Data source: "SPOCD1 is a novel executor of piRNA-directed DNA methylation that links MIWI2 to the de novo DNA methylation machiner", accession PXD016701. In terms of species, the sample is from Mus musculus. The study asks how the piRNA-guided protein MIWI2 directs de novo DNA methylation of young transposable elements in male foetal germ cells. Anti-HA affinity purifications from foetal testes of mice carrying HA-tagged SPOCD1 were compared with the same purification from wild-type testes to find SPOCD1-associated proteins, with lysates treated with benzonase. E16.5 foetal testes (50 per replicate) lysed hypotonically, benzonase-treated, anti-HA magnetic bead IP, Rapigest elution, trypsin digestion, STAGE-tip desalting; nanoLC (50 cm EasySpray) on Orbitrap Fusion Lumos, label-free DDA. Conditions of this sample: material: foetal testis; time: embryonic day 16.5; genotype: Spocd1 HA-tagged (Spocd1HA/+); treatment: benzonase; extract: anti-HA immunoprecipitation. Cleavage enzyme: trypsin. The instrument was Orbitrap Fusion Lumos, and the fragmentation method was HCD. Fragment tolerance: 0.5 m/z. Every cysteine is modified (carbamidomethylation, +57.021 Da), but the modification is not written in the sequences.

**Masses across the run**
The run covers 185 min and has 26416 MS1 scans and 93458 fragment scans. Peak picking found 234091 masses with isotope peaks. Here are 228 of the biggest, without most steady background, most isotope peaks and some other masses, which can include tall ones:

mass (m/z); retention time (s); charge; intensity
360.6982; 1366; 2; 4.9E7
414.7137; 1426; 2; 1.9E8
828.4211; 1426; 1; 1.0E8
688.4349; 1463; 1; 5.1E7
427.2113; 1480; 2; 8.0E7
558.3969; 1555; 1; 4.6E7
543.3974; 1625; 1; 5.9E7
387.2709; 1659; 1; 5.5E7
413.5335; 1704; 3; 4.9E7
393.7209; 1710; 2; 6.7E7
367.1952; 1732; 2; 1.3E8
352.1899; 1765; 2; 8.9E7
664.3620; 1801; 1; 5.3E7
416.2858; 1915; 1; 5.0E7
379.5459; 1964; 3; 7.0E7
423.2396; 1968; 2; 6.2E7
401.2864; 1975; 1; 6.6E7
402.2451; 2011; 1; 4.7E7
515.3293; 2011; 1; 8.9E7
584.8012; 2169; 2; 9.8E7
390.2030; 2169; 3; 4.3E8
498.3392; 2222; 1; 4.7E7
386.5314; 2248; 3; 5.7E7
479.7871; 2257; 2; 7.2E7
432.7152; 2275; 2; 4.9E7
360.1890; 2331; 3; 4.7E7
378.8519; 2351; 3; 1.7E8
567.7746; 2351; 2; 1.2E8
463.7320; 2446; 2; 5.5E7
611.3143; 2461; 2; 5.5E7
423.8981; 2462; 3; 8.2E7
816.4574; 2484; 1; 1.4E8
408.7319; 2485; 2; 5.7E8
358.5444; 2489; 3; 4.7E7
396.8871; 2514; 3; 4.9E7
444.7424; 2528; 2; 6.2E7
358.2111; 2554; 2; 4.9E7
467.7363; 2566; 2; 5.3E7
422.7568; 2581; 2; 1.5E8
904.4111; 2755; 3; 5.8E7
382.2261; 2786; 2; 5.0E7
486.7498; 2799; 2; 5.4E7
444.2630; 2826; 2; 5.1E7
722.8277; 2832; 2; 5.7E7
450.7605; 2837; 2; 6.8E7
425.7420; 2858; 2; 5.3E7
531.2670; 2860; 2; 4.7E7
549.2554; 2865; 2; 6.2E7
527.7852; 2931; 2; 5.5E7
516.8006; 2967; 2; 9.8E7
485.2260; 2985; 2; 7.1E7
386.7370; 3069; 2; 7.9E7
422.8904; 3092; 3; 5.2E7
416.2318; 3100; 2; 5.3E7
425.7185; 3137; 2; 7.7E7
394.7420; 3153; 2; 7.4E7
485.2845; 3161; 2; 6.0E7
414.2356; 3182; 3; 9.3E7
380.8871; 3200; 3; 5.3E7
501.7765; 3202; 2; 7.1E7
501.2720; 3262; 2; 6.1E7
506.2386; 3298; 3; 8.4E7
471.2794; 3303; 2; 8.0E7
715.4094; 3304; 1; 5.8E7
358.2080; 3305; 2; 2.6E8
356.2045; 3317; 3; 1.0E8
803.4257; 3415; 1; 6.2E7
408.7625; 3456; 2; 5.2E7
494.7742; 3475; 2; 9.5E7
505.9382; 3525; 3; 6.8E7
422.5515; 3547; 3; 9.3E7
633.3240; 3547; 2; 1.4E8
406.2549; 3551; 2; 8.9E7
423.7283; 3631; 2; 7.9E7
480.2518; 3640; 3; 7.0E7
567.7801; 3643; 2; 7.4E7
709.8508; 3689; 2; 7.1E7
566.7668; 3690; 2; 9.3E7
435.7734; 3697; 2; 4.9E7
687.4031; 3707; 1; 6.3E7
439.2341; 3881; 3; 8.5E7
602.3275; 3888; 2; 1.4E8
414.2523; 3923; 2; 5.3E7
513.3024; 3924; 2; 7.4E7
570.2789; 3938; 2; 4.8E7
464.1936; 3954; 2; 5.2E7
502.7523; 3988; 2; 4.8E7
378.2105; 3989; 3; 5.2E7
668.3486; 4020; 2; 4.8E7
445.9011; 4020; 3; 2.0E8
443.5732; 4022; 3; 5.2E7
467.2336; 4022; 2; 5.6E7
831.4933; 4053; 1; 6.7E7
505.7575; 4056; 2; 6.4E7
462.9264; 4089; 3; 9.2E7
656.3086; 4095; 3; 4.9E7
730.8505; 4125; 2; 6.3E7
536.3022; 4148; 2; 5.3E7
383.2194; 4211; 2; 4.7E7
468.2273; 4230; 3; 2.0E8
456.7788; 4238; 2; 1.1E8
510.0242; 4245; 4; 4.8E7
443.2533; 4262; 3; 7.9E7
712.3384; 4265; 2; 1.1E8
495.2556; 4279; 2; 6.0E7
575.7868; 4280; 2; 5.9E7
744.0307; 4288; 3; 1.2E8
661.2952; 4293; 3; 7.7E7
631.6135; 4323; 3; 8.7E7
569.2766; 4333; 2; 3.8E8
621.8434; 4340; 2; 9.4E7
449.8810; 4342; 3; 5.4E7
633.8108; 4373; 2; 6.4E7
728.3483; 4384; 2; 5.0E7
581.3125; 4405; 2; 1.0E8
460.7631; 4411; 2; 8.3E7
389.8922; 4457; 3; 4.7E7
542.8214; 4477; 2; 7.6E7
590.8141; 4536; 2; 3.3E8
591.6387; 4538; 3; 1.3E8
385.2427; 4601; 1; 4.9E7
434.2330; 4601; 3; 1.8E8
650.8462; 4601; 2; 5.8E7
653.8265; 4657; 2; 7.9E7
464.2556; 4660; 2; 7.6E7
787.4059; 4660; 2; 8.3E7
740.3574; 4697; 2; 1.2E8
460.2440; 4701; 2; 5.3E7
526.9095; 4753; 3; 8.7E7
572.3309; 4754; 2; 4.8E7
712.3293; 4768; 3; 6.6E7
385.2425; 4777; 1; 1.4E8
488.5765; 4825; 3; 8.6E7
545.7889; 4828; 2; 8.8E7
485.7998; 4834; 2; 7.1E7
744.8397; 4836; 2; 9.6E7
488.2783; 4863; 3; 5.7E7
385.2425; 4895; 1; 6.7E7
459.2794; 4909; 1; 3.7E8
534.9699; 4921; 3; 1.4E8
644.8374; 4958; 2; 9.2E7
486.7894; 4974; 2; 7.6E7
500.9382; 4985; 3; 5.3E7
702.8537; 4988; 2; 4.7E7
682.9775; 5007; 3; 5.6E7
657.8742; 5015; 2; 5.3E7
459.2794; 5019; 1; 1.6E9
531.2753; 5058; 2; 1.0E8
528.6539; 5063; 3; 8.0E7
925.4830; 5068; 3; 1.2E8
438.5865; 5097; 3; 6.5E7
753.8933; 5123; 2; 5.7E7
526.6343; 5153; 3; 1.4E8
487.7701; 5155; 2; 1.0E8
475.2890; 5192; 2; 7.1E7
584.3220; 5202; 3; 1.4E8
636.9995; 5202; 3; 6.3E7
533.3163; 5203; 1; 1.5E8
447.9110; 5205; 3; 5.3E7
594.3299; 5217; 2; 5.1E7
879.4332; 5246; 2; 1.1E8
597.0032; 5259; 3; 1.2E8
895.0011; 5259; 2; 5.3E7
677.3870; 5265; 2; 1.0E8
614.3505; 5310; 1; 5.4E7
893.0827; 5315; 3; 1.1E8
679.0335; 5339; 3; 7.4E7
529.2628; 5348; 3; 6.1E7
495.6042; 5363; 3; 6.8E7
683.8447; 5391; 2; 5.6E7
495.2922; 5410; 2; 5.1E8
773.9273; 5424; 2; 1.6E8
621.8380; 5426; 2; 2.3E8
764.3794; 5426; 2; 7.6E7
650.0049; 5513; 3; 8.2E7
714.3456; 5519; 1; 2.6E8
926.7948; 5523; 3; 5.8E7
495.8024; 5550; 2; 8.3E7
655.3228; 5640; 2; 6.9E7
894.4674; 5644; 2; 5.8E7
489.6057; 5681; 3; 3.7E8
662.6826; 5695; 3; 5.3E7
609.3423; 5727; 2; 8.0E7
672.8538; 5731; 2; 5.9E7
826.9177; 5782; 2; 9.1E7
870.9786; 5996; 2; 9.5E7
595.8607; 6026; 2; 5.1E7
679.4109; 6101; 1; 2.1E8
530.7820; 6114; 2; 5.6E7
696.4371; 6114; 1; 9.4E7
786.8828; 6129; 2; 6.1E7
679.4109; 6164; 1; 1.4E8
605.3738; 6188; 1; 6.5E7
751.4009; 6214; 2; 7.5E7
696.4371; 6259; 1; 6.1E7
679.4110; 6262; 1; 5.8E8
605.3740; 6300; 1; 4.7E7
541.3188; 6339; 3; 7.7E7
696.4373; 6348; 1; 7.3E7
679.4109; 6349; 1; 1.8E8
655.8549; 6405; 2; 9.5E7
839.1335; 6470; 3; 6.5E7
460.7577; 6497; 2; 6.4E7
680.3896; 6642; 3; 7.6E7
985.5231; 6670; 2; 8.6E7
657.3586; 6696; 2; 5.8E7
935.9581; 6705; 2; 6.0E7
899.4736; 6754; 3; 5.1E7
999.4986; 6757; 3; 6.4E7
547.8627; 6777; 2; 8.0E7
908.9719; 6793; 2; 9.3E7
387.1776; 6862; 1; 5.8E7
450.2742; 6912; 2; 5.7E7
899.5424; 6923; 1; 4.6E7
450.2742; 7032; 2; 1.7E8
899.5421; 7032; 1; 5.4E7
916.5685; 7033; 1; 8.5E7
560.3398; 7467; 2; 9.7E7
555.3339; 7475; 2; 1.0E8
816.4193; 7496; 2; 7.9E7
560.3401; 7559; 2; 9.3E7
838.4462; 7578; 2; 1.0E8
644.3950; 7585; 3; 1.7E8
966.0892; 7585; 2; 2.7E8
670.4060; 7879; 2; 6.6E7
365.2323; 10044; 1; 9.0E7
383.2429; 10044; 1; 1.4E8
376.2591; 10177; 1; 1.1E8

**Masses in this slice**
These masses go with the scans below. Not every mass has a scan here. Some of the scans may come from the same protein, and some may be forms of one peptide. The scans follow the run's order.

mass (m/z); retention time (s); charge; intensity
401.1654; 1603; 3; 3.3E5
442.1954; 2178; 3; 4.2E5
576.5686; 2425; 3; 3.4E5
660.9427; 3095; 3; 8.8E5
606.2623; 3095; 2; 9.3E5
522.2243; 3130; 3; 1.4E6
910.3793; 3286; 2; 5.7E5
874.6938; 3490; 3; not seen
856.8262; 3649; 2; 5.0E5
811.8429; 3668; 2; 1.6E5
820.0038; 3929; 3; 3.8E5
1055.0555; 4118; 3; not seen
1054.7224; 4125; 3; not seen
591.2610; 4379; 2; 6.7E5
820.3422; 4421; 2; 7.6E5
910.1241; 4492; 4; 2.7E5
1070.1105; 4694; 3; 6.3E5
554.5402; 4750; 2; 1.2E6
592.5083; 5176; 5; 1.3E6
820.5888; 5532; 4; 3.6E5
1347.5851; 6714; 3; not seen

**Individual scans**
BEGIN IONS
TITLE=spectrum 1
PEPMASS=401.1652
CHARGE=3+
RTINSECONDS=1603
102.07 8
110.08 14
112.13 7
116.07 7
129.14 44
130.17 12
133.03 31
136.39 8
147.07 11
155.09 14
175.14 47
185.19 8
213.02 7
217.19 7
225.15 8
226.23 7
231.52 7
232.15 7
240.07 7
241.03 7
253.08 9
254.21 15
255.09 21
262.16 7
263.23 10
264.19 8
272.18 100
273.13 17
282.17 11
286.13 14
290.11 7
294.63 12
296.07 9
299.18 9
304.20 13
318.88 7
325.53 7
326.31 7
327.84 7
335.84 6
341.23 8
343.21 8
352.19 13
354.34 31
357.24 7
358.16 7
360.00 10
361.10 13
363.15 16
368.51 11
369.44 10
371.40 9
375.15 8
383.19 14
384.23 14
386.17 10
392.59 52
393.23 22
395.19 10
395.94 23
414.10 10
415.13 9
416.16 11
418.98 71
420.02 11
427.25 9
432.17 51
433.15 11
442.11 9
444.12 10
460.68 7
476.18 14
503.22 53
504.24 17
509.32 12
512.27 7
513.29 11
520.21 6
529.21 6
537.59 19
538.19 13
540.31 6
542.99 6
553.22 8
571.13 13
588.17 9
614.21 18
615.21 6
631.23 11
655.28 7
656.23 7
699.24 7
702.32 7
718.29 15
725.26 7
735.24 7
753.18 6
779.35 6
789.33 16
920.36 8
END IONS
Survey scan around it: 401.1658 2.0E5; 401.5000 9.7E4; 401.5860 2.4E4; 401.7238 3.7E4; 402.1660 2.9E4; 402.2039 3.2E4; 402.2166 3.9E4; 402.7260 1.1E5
Leading candidate: GSHCEQACPR
Estimated probability: 0.99
Matched peaks: 272.18 [y(2)] | 503.22 [y(4)] | 432.17 [y(3)] | 175.14 [y(1)] | 504.24 [y(4) isotope] | 254.21 [a(3) or y(2)-H2O] | 286.13 [b(5)++] | 110.08 [Imm-H] | 571.13 [b(5)] | 282.17 [b(3)] | 433.15 [y(3) isotope] | 631.23 [y(5)] | 414.10 [y(3)-H2O or a(4)] | 442.11 [b(4)] | 920.36 [y(7)] | 460.68 [y(7)++] | 699.24 [b(6)] | 529.21 [y(8)++]

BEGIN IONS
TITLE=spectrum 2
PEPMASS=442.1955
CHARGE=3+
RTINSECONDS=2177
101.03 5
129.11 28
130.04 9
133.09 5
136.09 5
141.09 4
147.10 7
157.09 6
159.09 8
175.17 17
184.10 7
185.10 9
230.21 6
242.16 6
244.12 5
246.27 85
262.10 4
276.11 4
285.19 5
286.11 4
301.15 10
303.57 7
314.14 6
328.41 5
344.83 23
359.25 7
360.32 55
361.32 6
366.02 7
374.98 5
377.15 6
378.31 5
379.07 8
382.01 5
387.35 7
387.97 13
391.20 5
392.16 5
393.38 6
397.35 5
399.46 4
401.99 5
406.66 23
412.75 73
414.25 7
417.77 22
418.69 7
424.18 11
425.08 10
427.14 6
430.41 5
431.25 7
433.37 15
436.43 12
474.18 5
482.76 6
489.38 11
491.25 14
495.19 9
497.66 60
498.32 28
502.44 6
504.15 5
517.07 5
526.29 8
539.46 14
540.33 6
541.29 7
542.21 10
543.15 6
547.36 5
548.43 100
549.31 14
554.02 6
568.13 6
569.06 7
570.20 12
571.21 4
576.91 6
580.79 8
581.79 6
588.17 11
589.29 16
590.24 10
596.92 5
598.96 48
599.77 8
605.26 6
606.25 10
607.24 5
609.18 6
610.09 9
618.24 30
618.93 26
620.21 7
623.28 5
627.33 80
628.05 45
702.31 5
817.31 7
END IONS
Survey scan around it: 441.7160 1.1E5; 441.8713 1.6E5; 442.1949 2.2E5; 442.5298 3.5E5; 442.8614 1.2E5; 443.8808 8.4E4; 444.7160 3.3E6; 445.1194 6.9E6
Leading candidate: AGTTCDLDCRR
Estimated probability: 0.99
Matched peaks: 548.43 [y(8)++] | 246.27 [b(5)++] | 627.33 [y(10)++] | 497.66 [y(7)++ or b(9)++] | 360.32 [y(5)++ or b(7)++] | 598.96 [y(9)++] | 129.11 [b(2)] | 417.77 [y(6)++ or b(8)++] | 175.17 [y(1)] | 589.29 [y(4)-NH3] | 491.25 [y(3) or b(5)] | 539.46 [y(8)-H2O++] | 436.43 [precursor-H2O+++] | 588.17 [b(6)-H2O or y(4)-H2O] | 606.25 [y(4) or b(6)] | 230.21 [b(3)]

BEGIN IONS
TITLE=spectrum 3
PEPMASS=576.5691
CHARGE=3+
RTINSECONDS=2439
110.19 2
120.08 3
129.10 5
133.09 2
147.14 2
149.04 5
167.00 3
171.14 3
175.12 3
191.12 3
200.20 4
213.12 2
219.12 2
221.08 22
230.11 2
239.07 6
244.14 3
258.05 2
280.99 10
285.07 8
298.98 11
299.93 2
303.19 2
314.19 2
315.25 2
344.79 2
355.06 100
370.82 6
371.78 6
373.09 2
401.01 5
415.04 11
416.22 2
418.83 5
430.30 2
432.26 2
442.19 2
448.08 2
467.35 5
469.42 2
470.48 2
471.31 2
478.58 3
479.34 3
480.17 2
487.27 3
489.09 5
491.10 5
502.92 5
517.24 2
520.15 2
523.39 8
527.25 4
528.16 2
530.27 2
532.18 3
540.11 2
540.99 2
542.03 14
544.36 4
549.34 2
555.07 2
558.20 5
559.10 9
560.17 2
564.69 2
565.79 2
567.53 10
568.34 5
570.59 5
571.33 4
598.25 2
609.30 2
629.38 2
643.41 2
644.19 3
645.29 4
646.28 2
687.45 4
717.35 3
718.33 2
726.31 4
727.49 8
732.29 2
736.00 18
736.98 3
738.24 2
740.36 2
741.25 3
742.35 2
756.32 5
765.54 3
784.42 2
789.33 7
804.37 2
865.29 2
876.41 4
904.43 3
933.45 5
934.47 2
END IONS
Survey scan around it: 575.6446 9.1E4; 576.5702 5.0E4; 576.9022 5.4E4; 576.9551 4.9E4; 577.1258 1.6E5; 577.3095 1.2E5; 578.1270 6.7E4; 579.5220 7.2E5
Leading candidate: CPPGVSGAHCEDGCPK
Estimated probability: 0.40
Not ruled out: another sequence or form [0.60]
Matched peaks: 355.06 [b(3)] | 736.00 [y(14)++] | 567.53 [b(11)-H2O++] | 559.10 [y(5)-NH3] | 726.31 [b(8)] | 244.14 [y(2)] | 560.17 [y(5)-NH3 isotope] | 865.29 [y(7)] | 147.14 [y(1)] | 230.11 [a(2)] | 598.25 [b(6)]

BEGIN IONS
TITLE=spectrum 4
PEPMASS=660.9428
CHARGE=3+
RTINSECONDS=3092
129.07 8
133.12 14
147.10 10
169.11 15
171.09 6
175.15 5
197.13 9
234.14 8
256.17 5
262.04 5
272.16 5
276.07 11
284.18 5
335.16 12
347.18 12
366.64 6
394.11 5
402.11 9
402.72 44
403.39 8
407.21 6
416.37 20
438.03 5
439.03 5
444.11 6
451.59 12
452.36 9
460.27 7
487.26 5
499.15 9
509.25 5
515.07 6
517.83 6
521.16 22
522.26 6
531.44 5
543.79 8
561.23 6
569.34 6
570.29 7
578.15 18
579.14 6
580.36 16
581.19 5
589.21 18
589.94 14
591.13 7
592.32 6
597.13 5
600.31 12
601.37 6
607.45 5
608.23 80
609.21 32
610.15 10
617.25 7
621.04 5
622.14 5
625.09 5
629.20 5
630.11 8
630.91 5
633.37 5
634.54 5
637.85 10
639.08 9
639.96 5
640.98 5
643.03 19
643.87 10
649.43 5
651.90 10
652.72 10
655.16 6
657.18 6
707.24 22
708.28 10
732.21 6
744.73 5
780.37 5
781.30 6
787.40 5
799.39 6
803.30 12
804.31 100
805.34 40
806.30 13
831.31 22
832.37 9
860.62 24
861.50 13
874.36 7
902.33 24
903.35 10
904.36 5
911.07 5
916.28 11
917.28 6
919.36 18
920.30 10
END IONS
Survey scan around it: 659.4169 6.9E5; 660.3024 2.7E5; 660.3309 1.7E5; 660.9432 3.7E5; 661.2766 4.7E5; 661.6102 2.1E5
Leading candidate: CTCRPGVACDPVSGECR
Estimated probability: 0.99
Matched peaks: 804.31 [y(7)] | 608.23 [y(5)] | 402.72 [y(7)++] | 805.34 [y(7) isotope] | 609.21 [y(5) isotope] | 860.62 [y(15)++] | 902.33 [b(8)] | 521.16 [y(4)] | 707.24 [y(6)] | 831.31 [b(7)] | 416.37 [b(7)++] | 578.15 [b(4)] | 919.36 [y(8)] | 589.21 [b(10)++] | 580.36 [b(10)-H2O++] | 335.16 [y(2)] | 803.30 [a(7)] | 920.30 [y(8) isotope] | 708.28 [y(6) isotope] | 637.85 [b(11)++] | 903.35 [b(8) isotope] | 832.37 [b(7) isotope] | 460.27 [y(8)++] | 579.14 [b(4) isotope] | 522.26 [y(4) isotope] | 732.21 [b(6)] | 657.18 [b(5)-H2O] | 780.37 [y(14)++] | 394.11 [a(3)] | 262.04 [b(2)] | 175.15 [y(1)]

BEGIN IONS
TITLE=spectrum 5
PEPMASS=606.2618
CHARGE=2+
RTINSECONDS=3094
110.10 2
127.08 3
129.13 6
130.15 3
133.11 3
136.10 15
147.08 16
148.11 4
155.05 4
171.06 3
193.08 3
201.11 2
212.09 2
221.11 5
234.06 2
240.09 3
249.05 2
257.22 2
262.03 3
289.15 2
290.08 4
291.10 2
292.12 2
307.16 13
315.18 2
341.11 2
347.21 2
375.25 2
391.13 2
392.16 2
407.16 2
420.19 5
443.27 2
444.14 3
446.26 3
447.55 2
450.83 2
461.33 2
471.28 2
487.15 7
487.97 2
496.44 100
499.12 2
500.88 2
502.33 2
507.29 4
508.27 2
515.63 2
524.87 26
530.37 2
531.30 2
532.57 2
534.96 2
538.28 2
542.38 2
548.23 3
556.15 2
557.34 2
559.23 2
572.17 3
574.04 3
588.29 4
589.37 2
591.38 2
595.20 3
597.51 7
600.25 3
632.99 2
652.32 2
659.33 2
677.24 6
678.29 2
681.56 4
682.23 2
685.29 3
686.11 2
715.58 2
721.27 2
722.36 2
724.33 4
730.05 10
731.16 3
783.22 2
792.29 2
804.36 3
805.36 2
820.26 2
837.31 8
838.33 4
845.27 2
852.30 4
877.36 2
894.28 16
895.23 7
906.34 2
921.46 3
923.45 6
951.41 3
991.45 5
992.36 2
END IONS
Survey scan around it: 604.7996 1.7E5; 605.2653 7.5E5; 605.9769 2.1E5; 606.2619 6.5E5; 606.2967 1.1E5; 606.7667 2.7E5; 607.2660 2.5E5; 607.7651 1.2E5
Leading candidate: YGPGCEQICK
Estimated probability: 0.99
Matched peaks: 496.44 [y(8)++] | 524.87 [y(9)++] | 894.28 [y(7)] | 147.08 [y(1)] | 307.16 [y(2)] | 837.31 [y(6)] | 895.23 [y(7) isotope] | 677.24 [y(5)] | 129.13 [y(1)-H2O] | 221.11 [b(2)] | 420.19 [y(3)] | 991.45 [y(8)] | 838.33 [y(6) isotope] | 548.23 [y(4)] | 193.08 [a(2)] | 992.36 [y(8) isotope] | 678.29 [y(5) isotope]

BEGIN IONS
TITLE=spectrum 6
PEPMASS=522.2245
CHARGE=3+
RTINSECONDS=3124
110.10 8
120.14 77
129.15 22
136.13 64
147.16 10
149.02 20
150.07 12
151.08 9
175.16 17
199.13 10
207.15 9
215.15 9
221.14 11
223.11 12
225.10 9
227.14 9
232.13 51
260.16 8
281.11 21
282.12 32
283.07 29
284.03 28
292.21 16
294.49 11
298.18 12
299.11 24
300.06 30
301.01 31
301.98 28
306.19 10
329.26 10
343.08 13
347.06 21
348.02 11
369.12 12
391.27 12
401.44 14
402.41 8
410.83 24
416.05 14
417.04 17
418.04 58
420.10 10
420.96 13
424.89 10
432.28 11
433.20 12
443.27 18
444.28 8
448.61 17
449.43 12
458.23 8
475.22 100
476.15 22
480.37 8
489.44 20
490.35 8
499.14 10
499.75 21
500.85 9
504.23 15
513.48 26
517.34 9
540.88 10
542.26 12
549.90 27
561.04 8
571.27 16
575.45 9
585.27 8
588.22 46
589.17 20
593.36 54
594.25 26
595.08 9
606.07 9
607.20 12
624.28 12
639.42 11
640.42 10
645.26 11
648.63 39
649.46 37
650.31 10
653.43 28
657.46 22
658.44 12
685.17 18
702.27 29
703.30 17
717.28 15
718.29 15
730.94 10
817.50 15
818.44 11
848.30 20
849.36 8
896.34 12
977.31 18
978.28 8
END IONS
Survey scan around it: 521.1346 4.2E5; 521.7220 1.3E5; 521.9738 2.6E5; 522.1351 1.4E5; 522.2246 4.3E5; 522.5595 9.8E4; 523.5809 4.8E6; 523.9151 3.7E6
Leading candidate: CVCHAGYELGADGR
Estimated probability: 0.99
Matched peaks: 475.22 [y(5)] | 136.13 [Imm-Y] | 418.04 [y(4)] | 232.13 [y(2)] | 588.22 [y(6)] | 653.43 [y(12)++] | 476.15 [y(5) isotope] | 347.06 [y(3)] | 589.17 [y(6) isotope] | 489.44 [b(8)++] | 848.30 [b(7)] | 685.17 [b(6)] | 977.31 [b(8)] | 175.16 [y(1)] | 717.28 [y(7)] | 420.10 [b(3)] | 424.89 [b(7)++] | 849.36 [b(7) isotope] | 110.10 [Imm-H] | 978.28 [b(8) isotope] | 260.16 [b(2)]

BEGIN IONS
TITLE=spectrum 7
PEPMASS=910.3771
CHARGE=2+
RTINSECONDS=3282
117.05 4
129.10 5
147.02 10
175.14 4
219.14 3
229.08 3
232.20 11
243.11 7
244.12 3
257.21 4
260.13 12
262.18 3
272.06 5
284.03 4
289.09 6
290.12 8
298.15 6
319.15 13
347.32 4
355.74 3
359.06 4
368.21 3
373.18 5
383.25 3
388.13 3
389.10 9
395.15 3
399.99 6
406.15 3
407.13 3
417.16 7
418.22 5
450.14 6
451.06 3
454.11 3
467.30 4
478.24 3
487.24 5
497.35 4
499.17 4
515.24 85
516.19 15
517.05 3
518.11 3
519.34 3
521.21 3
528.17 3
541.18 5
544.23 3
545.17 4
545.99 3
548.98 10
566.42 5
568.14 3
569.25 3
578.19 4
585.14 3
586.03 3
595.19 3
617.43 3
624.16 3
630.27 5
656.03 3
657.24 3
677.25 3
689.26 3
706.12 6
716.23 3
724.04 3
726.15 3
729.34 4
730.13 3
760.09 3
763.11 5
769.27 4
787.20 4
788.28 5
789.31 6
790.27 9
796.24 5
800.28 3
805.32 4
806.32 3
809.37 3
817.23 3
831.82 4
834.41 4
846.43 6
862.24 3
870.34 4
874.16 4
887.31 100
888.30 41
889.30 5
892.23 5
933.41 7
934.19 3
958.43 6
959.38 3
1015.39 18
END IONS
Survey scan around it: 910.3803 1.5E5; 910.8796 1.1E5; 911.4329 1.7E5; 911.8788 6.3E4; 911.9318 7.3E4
Leading candidate: VCECQQGAPCDPVSGR
Estimated probability: 0.99
Matched peaks: 887.31 [y(8)] | 515.24 [y(5)] | 888.30 [y(8) isotope] | 1015.39 [y(10)] | 516.19 [y(5) isotope] | 319.15 [y(3)] | 260.13 [b(2)] | 232.20 [y(2) or a(2)] | 548.98 [b(4)] | 389.10 [b(3)] | 790.27 [y(7)] | 933.41 [b(8)] | 958.43 [y(9)] | 788.28 [b(6)-NH3] | 418.22 [y(4)] | 630.27 [y(6)] | 870.34 [y(8)-NH3] | 175.14 [y(1)] | 787.20 [b(6)-H2O] | 805.32 [b(6)] | 862.24 [b(7)] | 677.25 [b(5)] | 959.38 [y(9) isotope] | 521.21 [a(4)]

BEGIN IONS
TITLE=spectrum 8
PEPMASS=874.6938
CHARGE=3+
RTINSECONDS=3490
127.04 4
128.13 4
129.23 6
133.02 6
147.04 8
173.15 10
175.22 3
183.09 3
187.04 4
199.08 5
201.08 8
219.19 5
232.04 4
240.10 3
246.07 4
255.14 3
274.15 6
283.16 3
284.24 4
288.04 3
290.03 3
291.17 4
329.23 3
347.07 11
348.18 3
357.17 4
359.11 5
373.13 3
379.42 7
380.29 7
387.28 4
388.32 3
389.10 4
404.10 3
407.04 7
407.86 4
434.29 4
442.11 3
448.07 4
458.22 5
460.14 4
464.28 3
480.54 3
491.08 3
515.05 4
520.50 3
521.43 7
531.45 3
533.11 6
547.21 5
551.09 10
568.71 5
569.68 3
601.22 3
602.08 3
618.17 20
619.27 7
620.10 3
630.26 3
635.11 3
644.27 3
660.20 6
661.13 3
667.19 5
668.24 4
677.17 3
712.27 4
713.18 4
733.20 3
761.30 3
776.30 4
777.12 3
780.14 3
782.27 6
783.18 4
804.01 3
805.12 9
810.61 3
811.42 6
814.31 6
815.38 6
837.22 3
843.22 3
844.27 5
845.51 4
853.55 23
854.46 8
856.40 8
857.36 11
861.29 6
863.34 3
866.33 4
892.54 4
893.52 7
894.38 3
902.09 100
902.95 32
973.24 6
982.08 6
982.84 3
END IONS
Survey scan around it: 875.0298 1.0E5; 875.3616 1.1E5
Leading candidate: VTGECLCPPGKTGEDCGADCPEGR
Estimated probability: 0.99
Matched peaks: 902.09 [y(17)++] | 853.55 [y(16)++] | 618.17 [y(5)] | 173.15 [a(2)] | 805.12 [y(15)++] | 201.08 [b(2)] | 619.27 [y(5) isotope] | 660.20 [b(6)] | 861.29 [y(8)] | 458.22 [y(4)] | 547.21 [b(5)] | 232.04 [y(2)] | 661.13 [b(6) isotope] | 733.20 [y(6)]

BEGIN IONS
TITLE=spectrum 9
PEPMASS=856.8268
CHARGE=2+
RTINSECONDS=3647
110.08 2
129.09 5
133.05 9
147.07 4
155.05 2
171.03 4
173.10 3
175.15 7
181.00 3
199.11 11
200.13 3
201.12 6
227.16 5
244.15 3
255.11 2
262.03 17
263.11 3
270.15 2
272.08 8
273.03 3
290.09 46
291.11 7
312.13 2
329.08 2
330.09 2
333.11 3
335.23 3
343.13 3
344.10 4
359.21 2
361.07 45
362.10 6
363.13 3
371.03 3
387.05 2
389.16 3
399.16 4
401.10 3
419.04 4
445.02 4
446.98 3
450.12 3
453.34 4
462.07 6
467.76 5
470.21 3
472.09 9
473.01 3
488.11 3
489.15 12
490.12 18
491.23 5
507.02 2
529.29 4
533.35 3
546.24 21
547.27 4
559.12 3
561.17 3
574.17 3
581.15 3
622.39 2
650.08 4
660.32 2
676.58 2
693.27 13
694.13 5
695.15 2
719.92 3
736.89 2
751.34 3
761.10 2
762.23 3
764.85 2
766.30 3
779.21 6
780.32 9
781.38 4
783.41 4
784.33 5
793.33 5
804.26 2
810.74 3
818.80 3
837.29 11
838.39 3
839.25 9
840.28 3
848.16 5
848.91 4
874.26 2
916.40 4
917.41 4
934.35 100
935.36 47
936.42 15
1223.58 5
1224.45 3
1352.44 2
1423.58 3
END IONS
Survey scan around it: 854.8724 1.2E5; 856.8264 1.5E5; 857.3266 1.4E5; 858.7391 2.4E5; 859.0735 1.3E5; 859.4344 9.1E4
Leading candidate: CEAECEPGSFGPGCR
Estimated probability: 0.99
Matched peaks: 934.35 [y(9)] | 935.36 [y(9) isotope] | 290.09 [b(2)] | 361.07 [b(3)] | 546.24 [y(5)] | 490.12 [b(4)] | 262.03 [a(2)] | 693.27 [y(6)] | 489.15 [y(4)] | 837.29 [y(8)] | 133.05 [a(1)] | 472.09 [b(4)-H2O] | 780.32 [y(7)] | 272.08 [b(2)-H2O] | 175.15 [y(1)] | 779.21 [b(6)] | 462.07 [a(4)] | 362.10 [b(3) isotope] | 694.13 [y(6) isotope] | 491.23 [b(4) isotope] | 547.27 [y(5) isotope] | 650.08 [b(5)] | 916.40 [y(9)-H2O] | 781.38 [y(7) isotope] | 343.13 [b(3)-H2O] | 1423.58 [y(13)] | 333.11 [a(3)] | 335.23 [y(2)] | 473.01 [b(4)-H2O isotope] | 838.39 [y(8) isotope] | 1352.44 [y(12)] | 761.10 [b(6)-H2O]

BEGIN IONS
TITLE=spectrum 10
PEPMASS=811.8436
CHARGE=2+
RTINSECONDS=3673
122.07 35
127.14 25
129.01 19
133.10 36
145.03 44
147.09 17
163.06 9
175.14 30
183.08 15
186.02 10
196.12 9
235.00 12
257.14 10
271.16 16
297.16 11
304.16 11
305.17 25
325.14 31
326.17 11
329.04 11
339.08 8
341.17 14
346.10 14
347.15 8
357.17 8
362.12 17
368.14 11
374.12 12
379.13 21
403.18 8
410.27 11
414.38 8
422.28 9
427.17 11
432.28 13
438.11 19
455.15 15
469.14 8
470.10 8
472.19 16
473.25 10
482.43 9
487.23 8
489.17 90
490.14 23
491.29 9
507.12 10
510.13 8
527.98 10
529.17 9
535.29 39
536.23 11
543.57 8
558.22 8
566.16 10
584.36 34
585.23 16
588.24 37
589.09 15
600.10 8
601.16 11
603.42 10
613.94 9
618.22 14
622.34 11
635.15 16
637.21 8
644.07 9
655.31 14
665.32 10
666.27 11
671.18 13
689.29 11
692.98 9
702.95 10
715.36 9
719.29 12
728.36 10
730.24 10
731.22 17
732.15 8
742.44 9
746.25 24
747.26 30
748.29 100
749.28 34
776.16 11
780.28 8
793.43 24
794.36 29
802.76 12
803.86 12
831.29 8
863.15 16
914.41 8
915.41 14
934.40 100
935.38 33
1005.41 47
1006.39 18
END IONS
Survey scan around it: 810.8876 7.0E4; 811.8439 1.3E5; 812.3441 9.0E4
Leading candidate: SGCGQQAWCVGQER
Estimated probability: 0.99
Matched peaks: 748.29 [y(6)] | 934.40 [y(7)] | 489.17 [y(4)] | 1005.41 [y(8)] | 145.03 [b(2)] | 588.24 [y(5)] | 749.28 [y(6) isotope] | 935.38 [y(7) isotope] | 175.14 [y(1)] | 305.17 [b(3)] | 490.14 [b(5)] | 1006.39 [y(8) isotope] | 362.12 [b(4)] | 472.19 [y(4)-NH3 or b(5)-H2O] | 589.09 [y(5) isotope] | 618.22 [b(6)] | 432.28 [y(3)] | 671.18 [b(7)-H2O] | 802.76 [precursor-H2O++] | 304.16 [y(2)] | 689.29 [b(7)] | 601.16 [b(6)-NH3] | 491.29 [b(5) isotope] | 600.10 [b(6)-H2O]

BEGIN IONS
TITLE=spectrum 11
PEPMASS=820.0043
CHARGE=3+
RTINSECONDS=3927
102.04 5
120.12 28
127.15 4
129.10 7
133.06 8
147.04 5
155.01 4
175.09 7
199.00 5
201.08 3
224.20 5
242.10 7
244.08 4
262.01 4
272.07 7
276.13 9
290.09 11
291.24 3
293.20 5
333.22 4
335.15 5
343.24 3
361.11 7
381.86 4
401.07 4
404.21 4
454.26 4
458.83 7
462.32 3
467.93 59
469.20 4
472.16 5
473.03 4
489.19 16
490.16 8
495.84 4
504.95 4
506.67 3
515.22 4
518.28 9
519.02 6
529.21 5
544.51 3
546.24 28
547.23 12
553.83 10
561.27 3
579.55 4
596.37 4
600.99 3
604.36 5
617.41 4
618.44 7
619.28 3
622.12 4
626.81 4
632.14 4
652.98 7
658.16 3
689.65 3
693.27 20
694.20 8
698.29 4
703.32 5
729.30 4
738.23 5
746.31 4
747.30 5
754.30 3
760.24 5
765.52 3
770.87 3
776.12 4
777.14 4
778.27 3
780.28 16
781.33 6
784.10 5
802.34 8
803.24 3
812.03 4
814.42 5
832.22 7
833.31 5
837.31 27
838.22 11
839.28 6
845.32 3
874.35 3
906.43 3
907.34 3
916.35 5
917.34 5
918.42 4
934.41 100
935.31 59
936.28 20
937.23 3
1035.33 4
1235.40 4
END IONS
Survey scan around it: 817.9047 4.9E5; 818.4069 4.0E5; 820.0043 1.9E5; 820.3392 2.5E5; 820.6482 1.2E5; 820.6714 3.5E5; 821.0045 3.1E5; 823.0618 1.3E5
Relative to scan 9, this peptide measures about 745.35 Da heavier. Recurring here: that scan's y(1), y(2), y(4), y(5), y(6), y(7), y(8) and y(9). Shifted by that mass: that scan's b(2) to 1035.33 (b(9) here), b(4) to 1235.40 (b(11) here).
Leading candidate: AGFQGERCEAECEPGSFGPGCR
Estimated probability: 0.99
Matched peaks: 934.41 [y(9)] | 935.31 [y(9) isotope] | 467.93 [y(9)++] | 120.12 [Imm-F] | 546.24 [y(5)] | 837.31 [y(8)] | 693.27 [y(6)] | 489.19 [y(4)] | 780.28 [y(7)] | 547.23 [y(5) isotope] | 838.22 [y(8) isotope] | 553.83 [b(10)++] | 518.28 [b(9)++] | 276.13 [b(3)] | 694.20 [y(6) isotope] | 129.10 [b(2)] | 175.09 [y(1)] | 781.33 [y(7) isotope] | 917.34 [y(9)-NH3] | 472.16 [y(4)-NH3] | 916.35 [y(9)-H2O] | 529.21 [y(5)-NH3] | 335.15 [y(2)] | 698.29 [b(12)++] | 746.31 [b(7)] | 918.42 [y(9)-NH3 isotope] | 729.30 [b(7)-NH3] | 404.21 [b(4)] | 1235.40 [b(11)] | 1035.33 [b(9)] | 906.43 [b(8)]

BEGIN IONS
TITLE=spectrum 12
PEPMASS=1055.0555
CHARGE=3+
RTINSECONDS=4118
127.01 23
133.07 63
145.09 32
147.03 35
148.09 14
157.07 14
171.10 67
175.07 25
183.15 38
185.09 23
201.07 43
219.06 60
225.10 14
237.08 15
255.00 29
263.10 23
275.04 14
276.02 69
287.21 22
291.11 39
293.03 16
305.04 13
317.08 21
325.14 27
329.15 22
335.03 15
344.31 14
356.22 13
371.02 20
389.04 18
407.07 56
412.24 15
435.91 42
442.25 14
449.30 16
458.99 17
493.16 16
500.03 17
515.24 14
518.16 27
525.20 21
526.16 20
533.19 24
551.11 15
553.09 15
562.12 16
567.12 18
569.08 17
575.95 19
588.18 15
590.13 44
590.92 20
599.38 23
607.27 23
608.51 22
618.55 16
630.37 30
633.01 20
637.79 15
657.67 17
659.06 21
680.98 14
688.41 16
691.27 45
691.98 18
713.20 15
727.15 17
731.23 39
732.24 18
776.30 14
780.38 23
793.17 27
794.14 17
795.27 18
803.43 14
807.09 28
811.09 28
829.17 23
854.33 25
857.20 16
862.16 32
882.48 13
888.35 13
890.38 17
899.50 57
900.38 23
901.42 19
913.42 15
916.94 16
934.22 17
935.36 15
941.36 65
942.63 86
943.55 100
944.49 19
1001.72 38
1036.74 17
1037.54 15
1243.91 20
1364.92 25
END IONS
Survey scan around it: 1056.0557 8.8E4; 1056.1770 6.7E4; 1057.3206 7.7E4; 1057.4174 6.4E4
Leading candidate: CDCGGGADCDPISGQCHCVDSYTGPTCR selected as M+1
Estimated probability: 0.90
Matched peaks: 942.63 [y(16)++] | 276.02 [b(2)] | 941.36 [y(8)] | 133.07 [a(1)] | 899.50 [y(15)++] | 691.27 [y(6)] | 590.13 [y(5)] | 435.91 [b(3) or y(3)] | 1001.72 [y(27)+++] | 793.17 [b(8)] | 175.07 [y(1)] | 854.33 [y(7)] | 533.19 [y(4)] | 829.17 [y(21)+++] | 607.27 [b(6)] | 317.08 [y(2)-H2O] | 794.14 [b(8) isotope] | 493.16 [b(4)] | 335.03 [y(2)] | 157.07 [y(1)-H2O]

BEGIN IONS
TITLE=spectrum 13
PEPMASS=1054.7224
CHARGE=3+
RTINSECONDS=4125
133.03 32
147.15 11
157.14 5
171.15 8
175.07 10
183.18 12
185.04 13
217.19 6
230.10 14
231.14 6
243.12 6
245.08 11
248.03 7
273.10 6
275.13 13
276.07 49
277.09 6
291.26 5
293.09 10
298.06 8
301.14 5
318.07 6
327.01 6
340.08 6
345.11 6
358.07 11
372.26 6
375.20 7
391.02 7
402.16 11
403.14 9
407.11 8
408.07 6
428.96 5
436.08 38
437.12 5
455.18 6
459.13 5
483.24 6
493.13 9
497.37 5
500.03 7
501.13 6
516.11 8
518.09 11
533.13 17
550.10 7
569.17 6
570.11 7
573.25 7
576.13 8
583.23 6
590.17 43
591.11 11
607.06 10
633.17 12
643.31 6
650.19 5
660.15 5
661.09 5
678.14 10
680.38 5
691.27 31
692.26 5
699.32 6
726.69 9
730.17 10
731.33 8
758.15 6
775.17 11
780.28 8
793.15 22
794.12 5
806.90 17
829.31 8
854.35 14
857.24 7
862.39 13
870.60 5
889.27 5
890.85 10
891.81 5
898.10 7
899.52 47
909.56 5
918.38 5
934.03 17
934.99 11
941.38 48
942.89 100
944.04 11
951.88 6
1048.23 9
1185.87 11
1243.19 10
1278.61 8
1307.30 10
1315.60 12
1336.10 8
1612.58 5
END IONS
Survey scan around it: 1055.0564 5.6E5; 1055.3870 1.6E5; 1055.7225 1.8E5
Leading candidate: CDCGGGADCDPISGQCHCVDSYTGPTCR
Estimated probability: 0.99
Matched peaks: 942.89 [y(16)++] | 276.07 [b(2)] | 941.38 [y(8)] | 899.52 [y(15)++] | 590.17 [y(5)] | 436.08 [b(3) or y(3)] | 133.03 [a(1)] | 691.27 [y(6)] | 793.15 [b(8)] | 533.13 [y(4)] | 806.90 [y(13)++] | 934.03 [y(16)-H2O++] | 854.35 [y(7)] | 1315.60 [b(24)++ or y(11)] | 1185.87 [y(20)++] | 775.17 [b(8)-H2O] | 591.11 [y(5) isotope] | 1243.19 [y(21)++] | 175.07 [y(1)] | 607.06 [b(6)] | 678.14 [b(7)] | 1307.30 [y(23)++] | 1048.23 [y(18)++] | 493.13 [b(4)] | 726.69 [y(12)++] | 516.11 [y(4)-NH3] | 248.03 [a(2)] | 550.10 [b(5)] | 573.25 [y(5)-NH3] | 318.07 [y(2)-NH3] | 692.26 [y(6) isotope] | 794.12 [b(8) isotope] | 660.15 [b(7)-H2O] | 1612.58 [y(13)] | 157.14 [y(1)-H2O] | 650.19 [a(7)]

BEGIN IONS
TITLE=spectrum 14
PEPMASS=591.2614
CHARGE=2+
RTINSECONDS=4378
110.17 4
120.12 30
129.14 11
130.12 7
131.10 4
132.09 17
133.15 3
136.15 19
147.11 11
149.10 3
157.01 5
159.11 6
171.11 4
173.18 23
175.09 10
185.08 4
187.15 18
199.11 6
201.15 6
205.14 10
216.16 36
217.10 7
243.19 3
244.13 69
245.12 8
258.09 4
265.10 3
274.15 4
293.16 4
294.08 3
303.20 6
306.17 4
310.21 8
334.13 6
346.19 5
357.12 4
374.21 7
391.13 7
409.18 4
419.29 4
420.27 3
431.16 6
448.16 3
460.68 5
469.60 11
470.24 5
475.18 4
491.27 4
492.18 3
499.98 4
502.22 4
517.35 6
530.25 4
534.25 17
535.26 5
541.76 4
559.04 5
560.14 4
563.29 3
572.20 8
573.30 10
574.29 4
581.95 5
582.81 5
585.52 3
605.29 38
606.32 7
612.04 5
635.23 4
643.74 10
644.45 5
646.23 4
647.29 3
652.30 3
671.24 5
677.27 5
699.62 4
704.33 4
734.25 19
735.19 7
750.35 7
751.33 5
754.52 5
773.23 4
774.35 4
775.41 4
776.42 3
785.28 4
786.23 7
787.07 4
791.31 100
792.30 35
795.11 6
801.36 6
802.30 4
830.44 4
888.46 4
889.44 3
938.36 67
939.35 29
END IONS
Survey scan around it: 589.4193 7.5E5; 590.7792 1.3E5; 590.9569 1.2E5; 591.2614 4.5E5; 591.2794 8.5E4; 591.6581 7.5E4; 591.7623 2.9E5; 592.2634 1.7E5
Leading candidate: GWFGEACAQR
Estimated probability: 0.99
Matched peaks: 791.31 [y(7)] | 244.13 [b(2)] | 938.36 [y(8)] | 605.29 [y(5)] | 216.16 [a(2)] | 792.30 [y(7) isotope] | 120.12 [Imm-F] | 939.35 [y(8) isotope] | 734.25 [y(6)] | 534.25 [y(4)] | 469.60 [y(8)++] | 175.09 [y(1)] | 606.32 [y(5) isotope] | 735.19 [y(6) isotope] | 391.13 [b(3)] | 374.21 [y(3)] | 303.20 [y(2)] | 159.11 [Imm-W] | 535.26 [y(4) isotope] | 357.12 [y(3)-NH3] | 448.16 [b(4)]

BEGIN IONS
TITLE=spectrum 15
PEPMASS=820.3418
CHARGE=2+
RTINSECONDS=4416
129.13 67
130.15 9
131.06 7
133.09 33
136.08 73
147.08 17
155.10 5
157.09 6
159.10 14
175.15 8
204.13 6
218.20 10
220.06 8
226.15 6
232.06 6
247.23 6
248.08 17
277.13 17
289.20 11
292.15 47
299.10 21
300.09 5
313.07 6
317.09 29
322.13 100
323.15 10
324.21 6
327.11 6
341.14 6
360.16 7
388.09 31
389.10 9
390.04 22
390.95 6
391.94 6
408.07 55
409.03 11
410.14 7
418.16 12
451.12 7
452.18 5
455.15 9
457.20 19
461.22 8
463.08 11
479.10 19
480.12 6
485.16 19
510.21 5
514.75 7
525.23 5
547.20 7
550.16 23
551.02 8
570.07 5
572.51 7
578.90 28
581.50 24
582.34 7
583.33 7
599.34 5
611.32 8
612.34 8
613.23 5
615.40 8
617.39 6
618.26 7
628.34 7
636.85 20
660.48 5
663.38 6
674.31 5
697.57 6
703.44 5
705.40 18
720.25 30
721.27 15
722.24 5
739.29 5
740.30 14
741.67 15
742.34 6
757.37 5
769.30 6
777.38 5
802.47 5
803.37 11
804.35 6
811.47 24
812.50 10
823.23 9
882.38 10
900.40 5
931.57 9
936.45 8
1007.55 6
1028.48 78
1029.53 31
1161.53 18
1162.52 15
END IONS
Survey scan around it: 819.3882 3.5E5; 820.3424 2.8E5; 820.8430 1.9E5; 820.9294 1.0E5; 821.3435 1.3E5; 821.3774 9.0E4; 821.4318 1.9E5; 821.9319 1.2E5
Leading candidate: CSCAPGWTGLSCQR
Estimated probability: 0.99
Matched peaks: 408.07 [b(3)] | 133.09 [a(1)] | 720.25 [y(6)] | 581.50 [y(10)++] | 811.47 [precursor-H2O++] | 550.16 [y(4)] | 390.04 [b(3)-H2O] | 479.10 [b(4)] | 1161.53 [y(10)] | 248.08 [b(2)] | 721.27 [y(6) isotope] | 1162.52 [y(10) isotope] | 740.30 [y(13)++] | 159.10 [Imm-W] | 463.08 [y(3)] | 409.03 [b(3) isotope] | 803.37 [y(7)-H2O] | 175.15 [y(1)] | 220.06 [a(2)] | 551.02 [y(4) isotope] | 461.22 [b(4)-H2O] | 451.12 [a(4)] | 390.95 [b(3)-H2O isotope] | 157.09 [y(1)-H2O] | 1007.55 [y(8)] | 480.12 [b(4) isotope] | 663.38 [y(5)]

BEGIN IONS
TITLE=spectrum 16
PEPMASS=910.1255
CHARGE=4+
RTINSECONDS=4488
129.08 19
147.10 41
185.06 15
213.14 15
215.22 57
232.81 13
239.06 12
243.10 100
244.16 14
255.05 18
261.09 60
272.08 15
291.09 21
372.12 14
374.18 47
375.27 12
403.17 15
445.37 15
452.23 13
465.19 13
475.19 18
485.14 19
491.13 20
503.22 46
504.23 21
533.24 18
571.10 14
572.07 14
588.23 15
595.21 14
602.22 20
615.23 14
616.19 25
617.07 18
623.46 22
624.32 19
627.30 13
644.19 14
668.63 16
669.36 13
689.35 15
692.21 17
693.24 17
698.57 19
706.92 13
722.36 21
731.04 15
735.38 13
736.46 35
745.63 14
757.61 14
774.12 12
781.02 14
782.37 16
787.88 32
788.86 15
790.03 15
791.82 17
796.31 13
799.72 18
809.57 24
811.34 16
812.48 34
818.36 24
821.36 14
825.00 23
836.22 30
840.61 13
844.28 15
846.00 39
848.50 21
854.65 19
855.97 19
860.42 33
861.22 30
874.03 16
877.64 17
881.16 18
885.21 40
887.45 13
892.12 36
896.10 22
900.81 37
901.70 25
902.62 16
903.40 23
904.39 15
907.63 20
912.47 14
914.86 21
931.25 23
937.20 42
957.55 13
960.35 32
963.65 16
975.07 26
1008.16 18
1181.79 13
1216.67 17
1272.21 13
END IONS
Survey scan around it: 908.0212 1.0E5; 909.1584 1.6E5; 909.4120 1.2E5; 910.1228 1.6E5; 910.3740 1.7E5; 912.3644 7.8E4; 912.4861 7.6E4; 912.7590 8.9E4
Leading candidate: IEMEIVNSCEAGN[Deamidated]GGCSHGCSHTSTGPLCTCPR selected as M+1
Estimated probability: 0.70
Not ruled out: IEMEIVNSCEAGNGGCSHGCSHTSTGPLCTCPR selected as M+2 [0.10]; another sequence or form [0.20]
Either deamidation, or the instrument picked a heavier isotope.
Matched peaks for the leading candidate: 243.10 [b(2)] | 215.22 [a(2)] | 374.18 [b(3)] | 503.22 [b(4)] | 846.00 [y(15)++] | 787.88 [y(22)+++] | 960.35 [y(8)] | 616.19 [b(5)] | 903.40 [y(7)] | 914.86 [y(16)++] | 485.14 [b(4)-H2O] | 533.24 [y(4)] | 475.19 [a(4)] | 1216.67 [y(23)++] | 693.24 [y(5)] | 811.34 [b(7)-H2O or y(23)+++] | 272.08 [y(2)] | 904.39 [y(7) isotope] | 452.23 [y(7)++] | 375.27 [b(3) isotope]

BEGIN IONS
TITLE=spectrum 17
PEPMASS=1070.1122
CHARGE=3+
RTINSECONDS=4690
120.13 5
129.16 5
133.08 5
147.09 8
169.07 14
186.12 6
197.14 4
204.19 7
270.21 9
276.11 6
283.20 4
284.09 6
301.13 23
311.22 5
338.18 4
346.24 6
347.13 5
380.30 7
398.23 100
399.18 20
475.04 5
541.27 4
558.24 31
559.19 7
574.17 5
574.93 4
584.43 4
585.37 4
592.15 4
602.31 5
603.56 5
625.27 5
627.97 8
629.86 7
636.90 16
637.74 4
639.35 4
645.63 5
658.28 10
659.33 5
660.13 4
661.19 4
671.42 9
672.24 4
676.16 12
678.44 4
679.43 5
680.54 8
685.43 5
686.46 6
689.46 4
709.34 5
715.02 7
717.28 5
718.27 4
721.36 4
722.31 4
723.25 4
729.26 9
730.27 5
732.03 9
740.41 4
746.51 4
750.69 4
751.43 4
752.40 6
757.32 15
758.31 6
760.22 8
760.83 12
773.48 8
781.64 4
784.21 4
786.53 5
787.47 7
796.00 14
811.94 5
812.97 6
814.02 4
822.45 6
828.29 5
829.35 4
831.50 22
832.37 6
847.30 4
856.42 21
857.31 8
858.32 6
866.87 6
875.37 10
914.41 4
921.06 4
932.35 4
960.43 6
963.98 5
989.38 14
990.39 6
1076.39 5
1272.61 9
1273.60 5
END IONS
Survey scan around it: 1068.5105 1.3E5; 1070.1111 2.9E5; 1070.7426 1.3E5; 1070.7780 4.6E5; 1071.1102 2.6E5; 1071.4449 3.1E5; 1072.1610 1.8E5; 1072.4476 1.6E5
Leading candidate: FGPSCAHVCTCGQGAACDPVSGTCICPPGK
Estimated probability: 0.99
Matched peaks: 398.23 [y(4)] | 558.24 [y(5)] | 301.13 [y(3)] | 831.50 [b(16)++ or y(7)] | 856.42 [b(8)] | 399.18 [y(4) isotope] | 636.90 [y(12)++] | 757.32 [b(7)] | 796.00 [b(15)++] | 989.38 [y(9)] | 732.03 [b(13)++] | 671.42 [y(6)] | 729.26 [a(7)] | 1272.61 [y(12)] | 760.22 [b(14)++] | 857.31 [b(8) isotope] | 147.09 [y(1)] | 204.19 [y(2)] | 758.31 [b(7) isotope] | 990.39 [y(9) isotope] | 1273.60 [y(12) isotope] | 672.24 [y(6) isotope] | 541.27 [y(5)-NH3] | 932.35 [y(8)] | 283.20 [y(3)-H2O] | 914.41 [y(8)-H2O]

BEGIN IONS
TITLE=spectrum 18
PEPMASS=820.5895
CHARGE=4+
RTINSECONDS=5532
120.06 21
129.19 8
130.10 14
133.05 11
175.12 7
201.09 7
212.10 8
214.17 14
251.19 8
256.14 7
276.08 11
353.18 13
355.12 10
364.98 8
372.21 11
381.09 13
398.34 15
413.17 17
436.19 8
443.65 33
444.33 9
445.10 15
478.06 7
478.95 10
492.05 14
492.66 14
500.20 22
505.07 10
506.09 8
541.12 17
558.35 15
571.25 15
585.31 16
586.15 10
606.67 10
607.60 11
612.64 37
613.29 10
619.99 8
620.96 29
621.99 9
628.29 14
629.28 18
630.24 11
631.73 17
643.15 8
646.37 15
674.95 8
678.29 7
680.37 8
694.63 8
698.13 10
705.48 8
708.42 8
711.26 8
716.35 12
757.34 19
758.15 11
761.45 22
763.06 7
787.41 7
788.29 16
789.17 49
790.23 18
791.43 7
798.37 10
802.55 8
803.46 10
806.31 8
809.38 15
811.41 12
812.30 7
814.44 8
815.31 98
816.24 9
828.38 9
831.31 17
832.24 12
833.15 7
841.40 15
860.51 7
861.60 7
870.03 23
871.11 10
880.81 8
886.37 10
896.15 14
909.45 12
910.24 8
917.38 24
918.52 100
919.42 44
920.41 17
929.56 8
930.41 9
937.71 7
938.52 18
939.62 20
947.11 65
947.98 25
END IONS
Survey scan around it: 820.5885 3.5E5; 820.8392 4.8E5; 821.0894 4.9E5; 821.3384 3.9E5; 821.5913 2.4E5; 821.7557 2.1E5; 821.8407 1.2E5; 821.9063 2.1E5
Leading candidate: FCHLACPPWAFGPGCSEDCLCEQSHTR
Estimated probability: 0.99
Matched peaks: 918.52 [y(15)++] | 947.11 [y(16)++] | 789.17 [b(6)] | 612.64 [y(15)+++] | 443.65 [b(7)++] | 620.96 [b(10)++] | 917.38 [y(7)] | 870.03 [y(14)++] | 500.20 [y(4)] | 120.06 [Imm-F] | 757.34 [y(6)] | 629.28 [b(5)] | 790.23 [b(6) isotope] | 413.17 [y(3)] | 585.31 [b(9)++] | 841.40 [y(13)++] | 445.10 [b(3)] | 628.29 [y(5)] | 276.08 [y(2)] | 758.15 [y(6) isotope] | 886.37 [b(7)] | 175.12 [y(1)]

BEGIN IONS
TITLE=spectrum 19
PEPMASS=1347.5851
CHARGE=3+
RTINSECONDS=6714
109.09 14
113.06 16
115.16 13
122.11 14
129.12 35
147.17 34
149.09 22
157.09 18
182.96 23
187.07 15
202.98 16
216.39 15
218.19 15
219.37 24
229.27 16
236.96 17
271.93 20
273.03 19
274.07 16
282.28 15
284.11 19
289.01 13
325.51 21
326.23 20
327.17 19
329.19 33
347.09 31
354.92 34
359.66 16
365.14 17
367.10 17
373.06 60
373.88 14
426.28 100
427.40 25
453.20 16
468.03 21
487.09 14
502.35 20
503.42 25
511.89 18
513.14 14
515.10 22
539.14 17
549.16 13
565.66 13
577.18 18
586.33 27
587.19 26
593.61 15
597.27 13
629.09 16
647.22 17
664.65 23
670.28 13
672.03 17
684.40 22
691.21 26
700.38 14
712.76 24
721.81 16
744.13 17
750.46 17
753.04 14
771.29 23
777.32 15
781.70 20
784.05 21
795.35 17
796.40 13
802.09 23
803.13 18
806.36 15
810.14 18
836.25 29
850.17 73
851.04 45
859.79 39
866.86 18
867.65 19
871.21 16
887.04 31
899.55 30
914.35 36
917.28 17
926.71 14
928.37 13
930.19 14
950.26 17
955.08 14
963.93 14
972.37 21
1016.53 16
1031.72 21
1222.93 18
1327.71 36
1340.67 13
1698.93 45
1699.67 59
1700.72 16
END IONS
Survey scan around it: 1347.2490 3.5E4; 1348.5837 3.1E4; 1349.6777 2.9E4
Leading candidate: GCKPGFFGDGCLQQCNCPTGVPCDPISGLCLCPPGR selected as M+2
Estimated probability: 0.75
Not ruled out: another sequence or form [0.25]
Matched peaks: 426.28 [y(4)] | 850.17 [y(15)++] | 1698.93 [y(15)] | 914.35 [b(16)++] | 329.19 [y(3)] | 899.55 [y(16)++] | 586.33 [y(5)] | 427.40 [y(4) isotope] | 972.37 [y(8)] | 157.09 [y(1)-H2O] | 647.22 [b(6)] | 777.32 [b(7)-NH3 or b(14)++] | 218.19 [b(2)]

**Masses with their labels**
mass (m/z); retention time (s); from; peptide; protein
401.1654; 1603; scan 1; GSHCEQACPR; Megf6
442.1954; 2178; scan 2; AGTTCDLDCRR; Megf6
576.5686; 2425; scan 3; CPPGVSGAHCEDGCPK (only a guess); Megf6, if the peptide is right
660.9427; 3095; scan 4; CTCRPGVACDPVSGECR; Megf6
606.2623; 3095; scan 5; YGPGCEQICK; Megf6
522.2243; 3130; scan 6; CVCHAGYELGADGR; Megf6
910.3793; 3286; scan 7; VCECQQGAPCDPVSGR; Megf6
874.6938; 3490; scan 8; VTGECLCPPGKTGEDCGADCPEGR; Megf6
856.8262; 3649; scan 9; CEAECEPGSFGPGCR; Megf6
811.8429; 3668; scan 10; SGCGQQAWCVGQER; Megf6
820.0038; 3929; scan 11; AGFQGERCEAECEPGSFGPGCR; Megf6
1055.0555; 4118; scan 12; CDCGGGADCDPISGQCHCVDSYTGPTCR selected as M+1; Megf6
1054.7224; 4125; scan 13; CDCGGGADCDPISGQCHCVDSYTGPTCR; Megf6
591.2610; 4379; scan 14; GWFGEACAQR; Megf6
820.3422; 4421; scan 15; CSCAPGWTGLSCQR; Megf6
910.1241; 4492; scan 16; IEMEIVNSCEAGN[Deamidated]GGCSHGCSHTSTGPLCTCPR selected as M+1 (uncertain); Megf6
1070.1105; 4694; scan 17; FGPSCAHVCTCGQGAACDPVSGTCICPPGK; Megf6
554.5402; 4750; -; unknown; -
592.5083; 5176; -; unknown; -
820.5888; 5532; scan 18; FCHLACPPWAFGPGCSEDCLCEQSHTR; Megf6
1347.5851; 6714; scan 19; GCKPGFFGDGCLQQCNCPTGVPCDPISGLCLCPPGR selected as M+2 (uncertain); a variant or close relative of Megf6, if the peptide is right

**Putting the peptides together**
- Scans 1, 2, 4, 5, 6, 7, 8, 9, 10, 11, 12, 13, 14, 15, 16, 17 and 18: 16 peptides of Multiple epidermal growth factor-like domains protein 6 (Megf6, Q80V70). These scans cover residues 71-84, 311-324, 329-361, 638-664, 677-698, 701-717, 756-779, 847-860, 1157-1176, 1256-1265, 1299-1328, 1435-1450, 1501-1511 and 1522-1549 of its 1572 residues. Scans 3 and 19 may belong here too.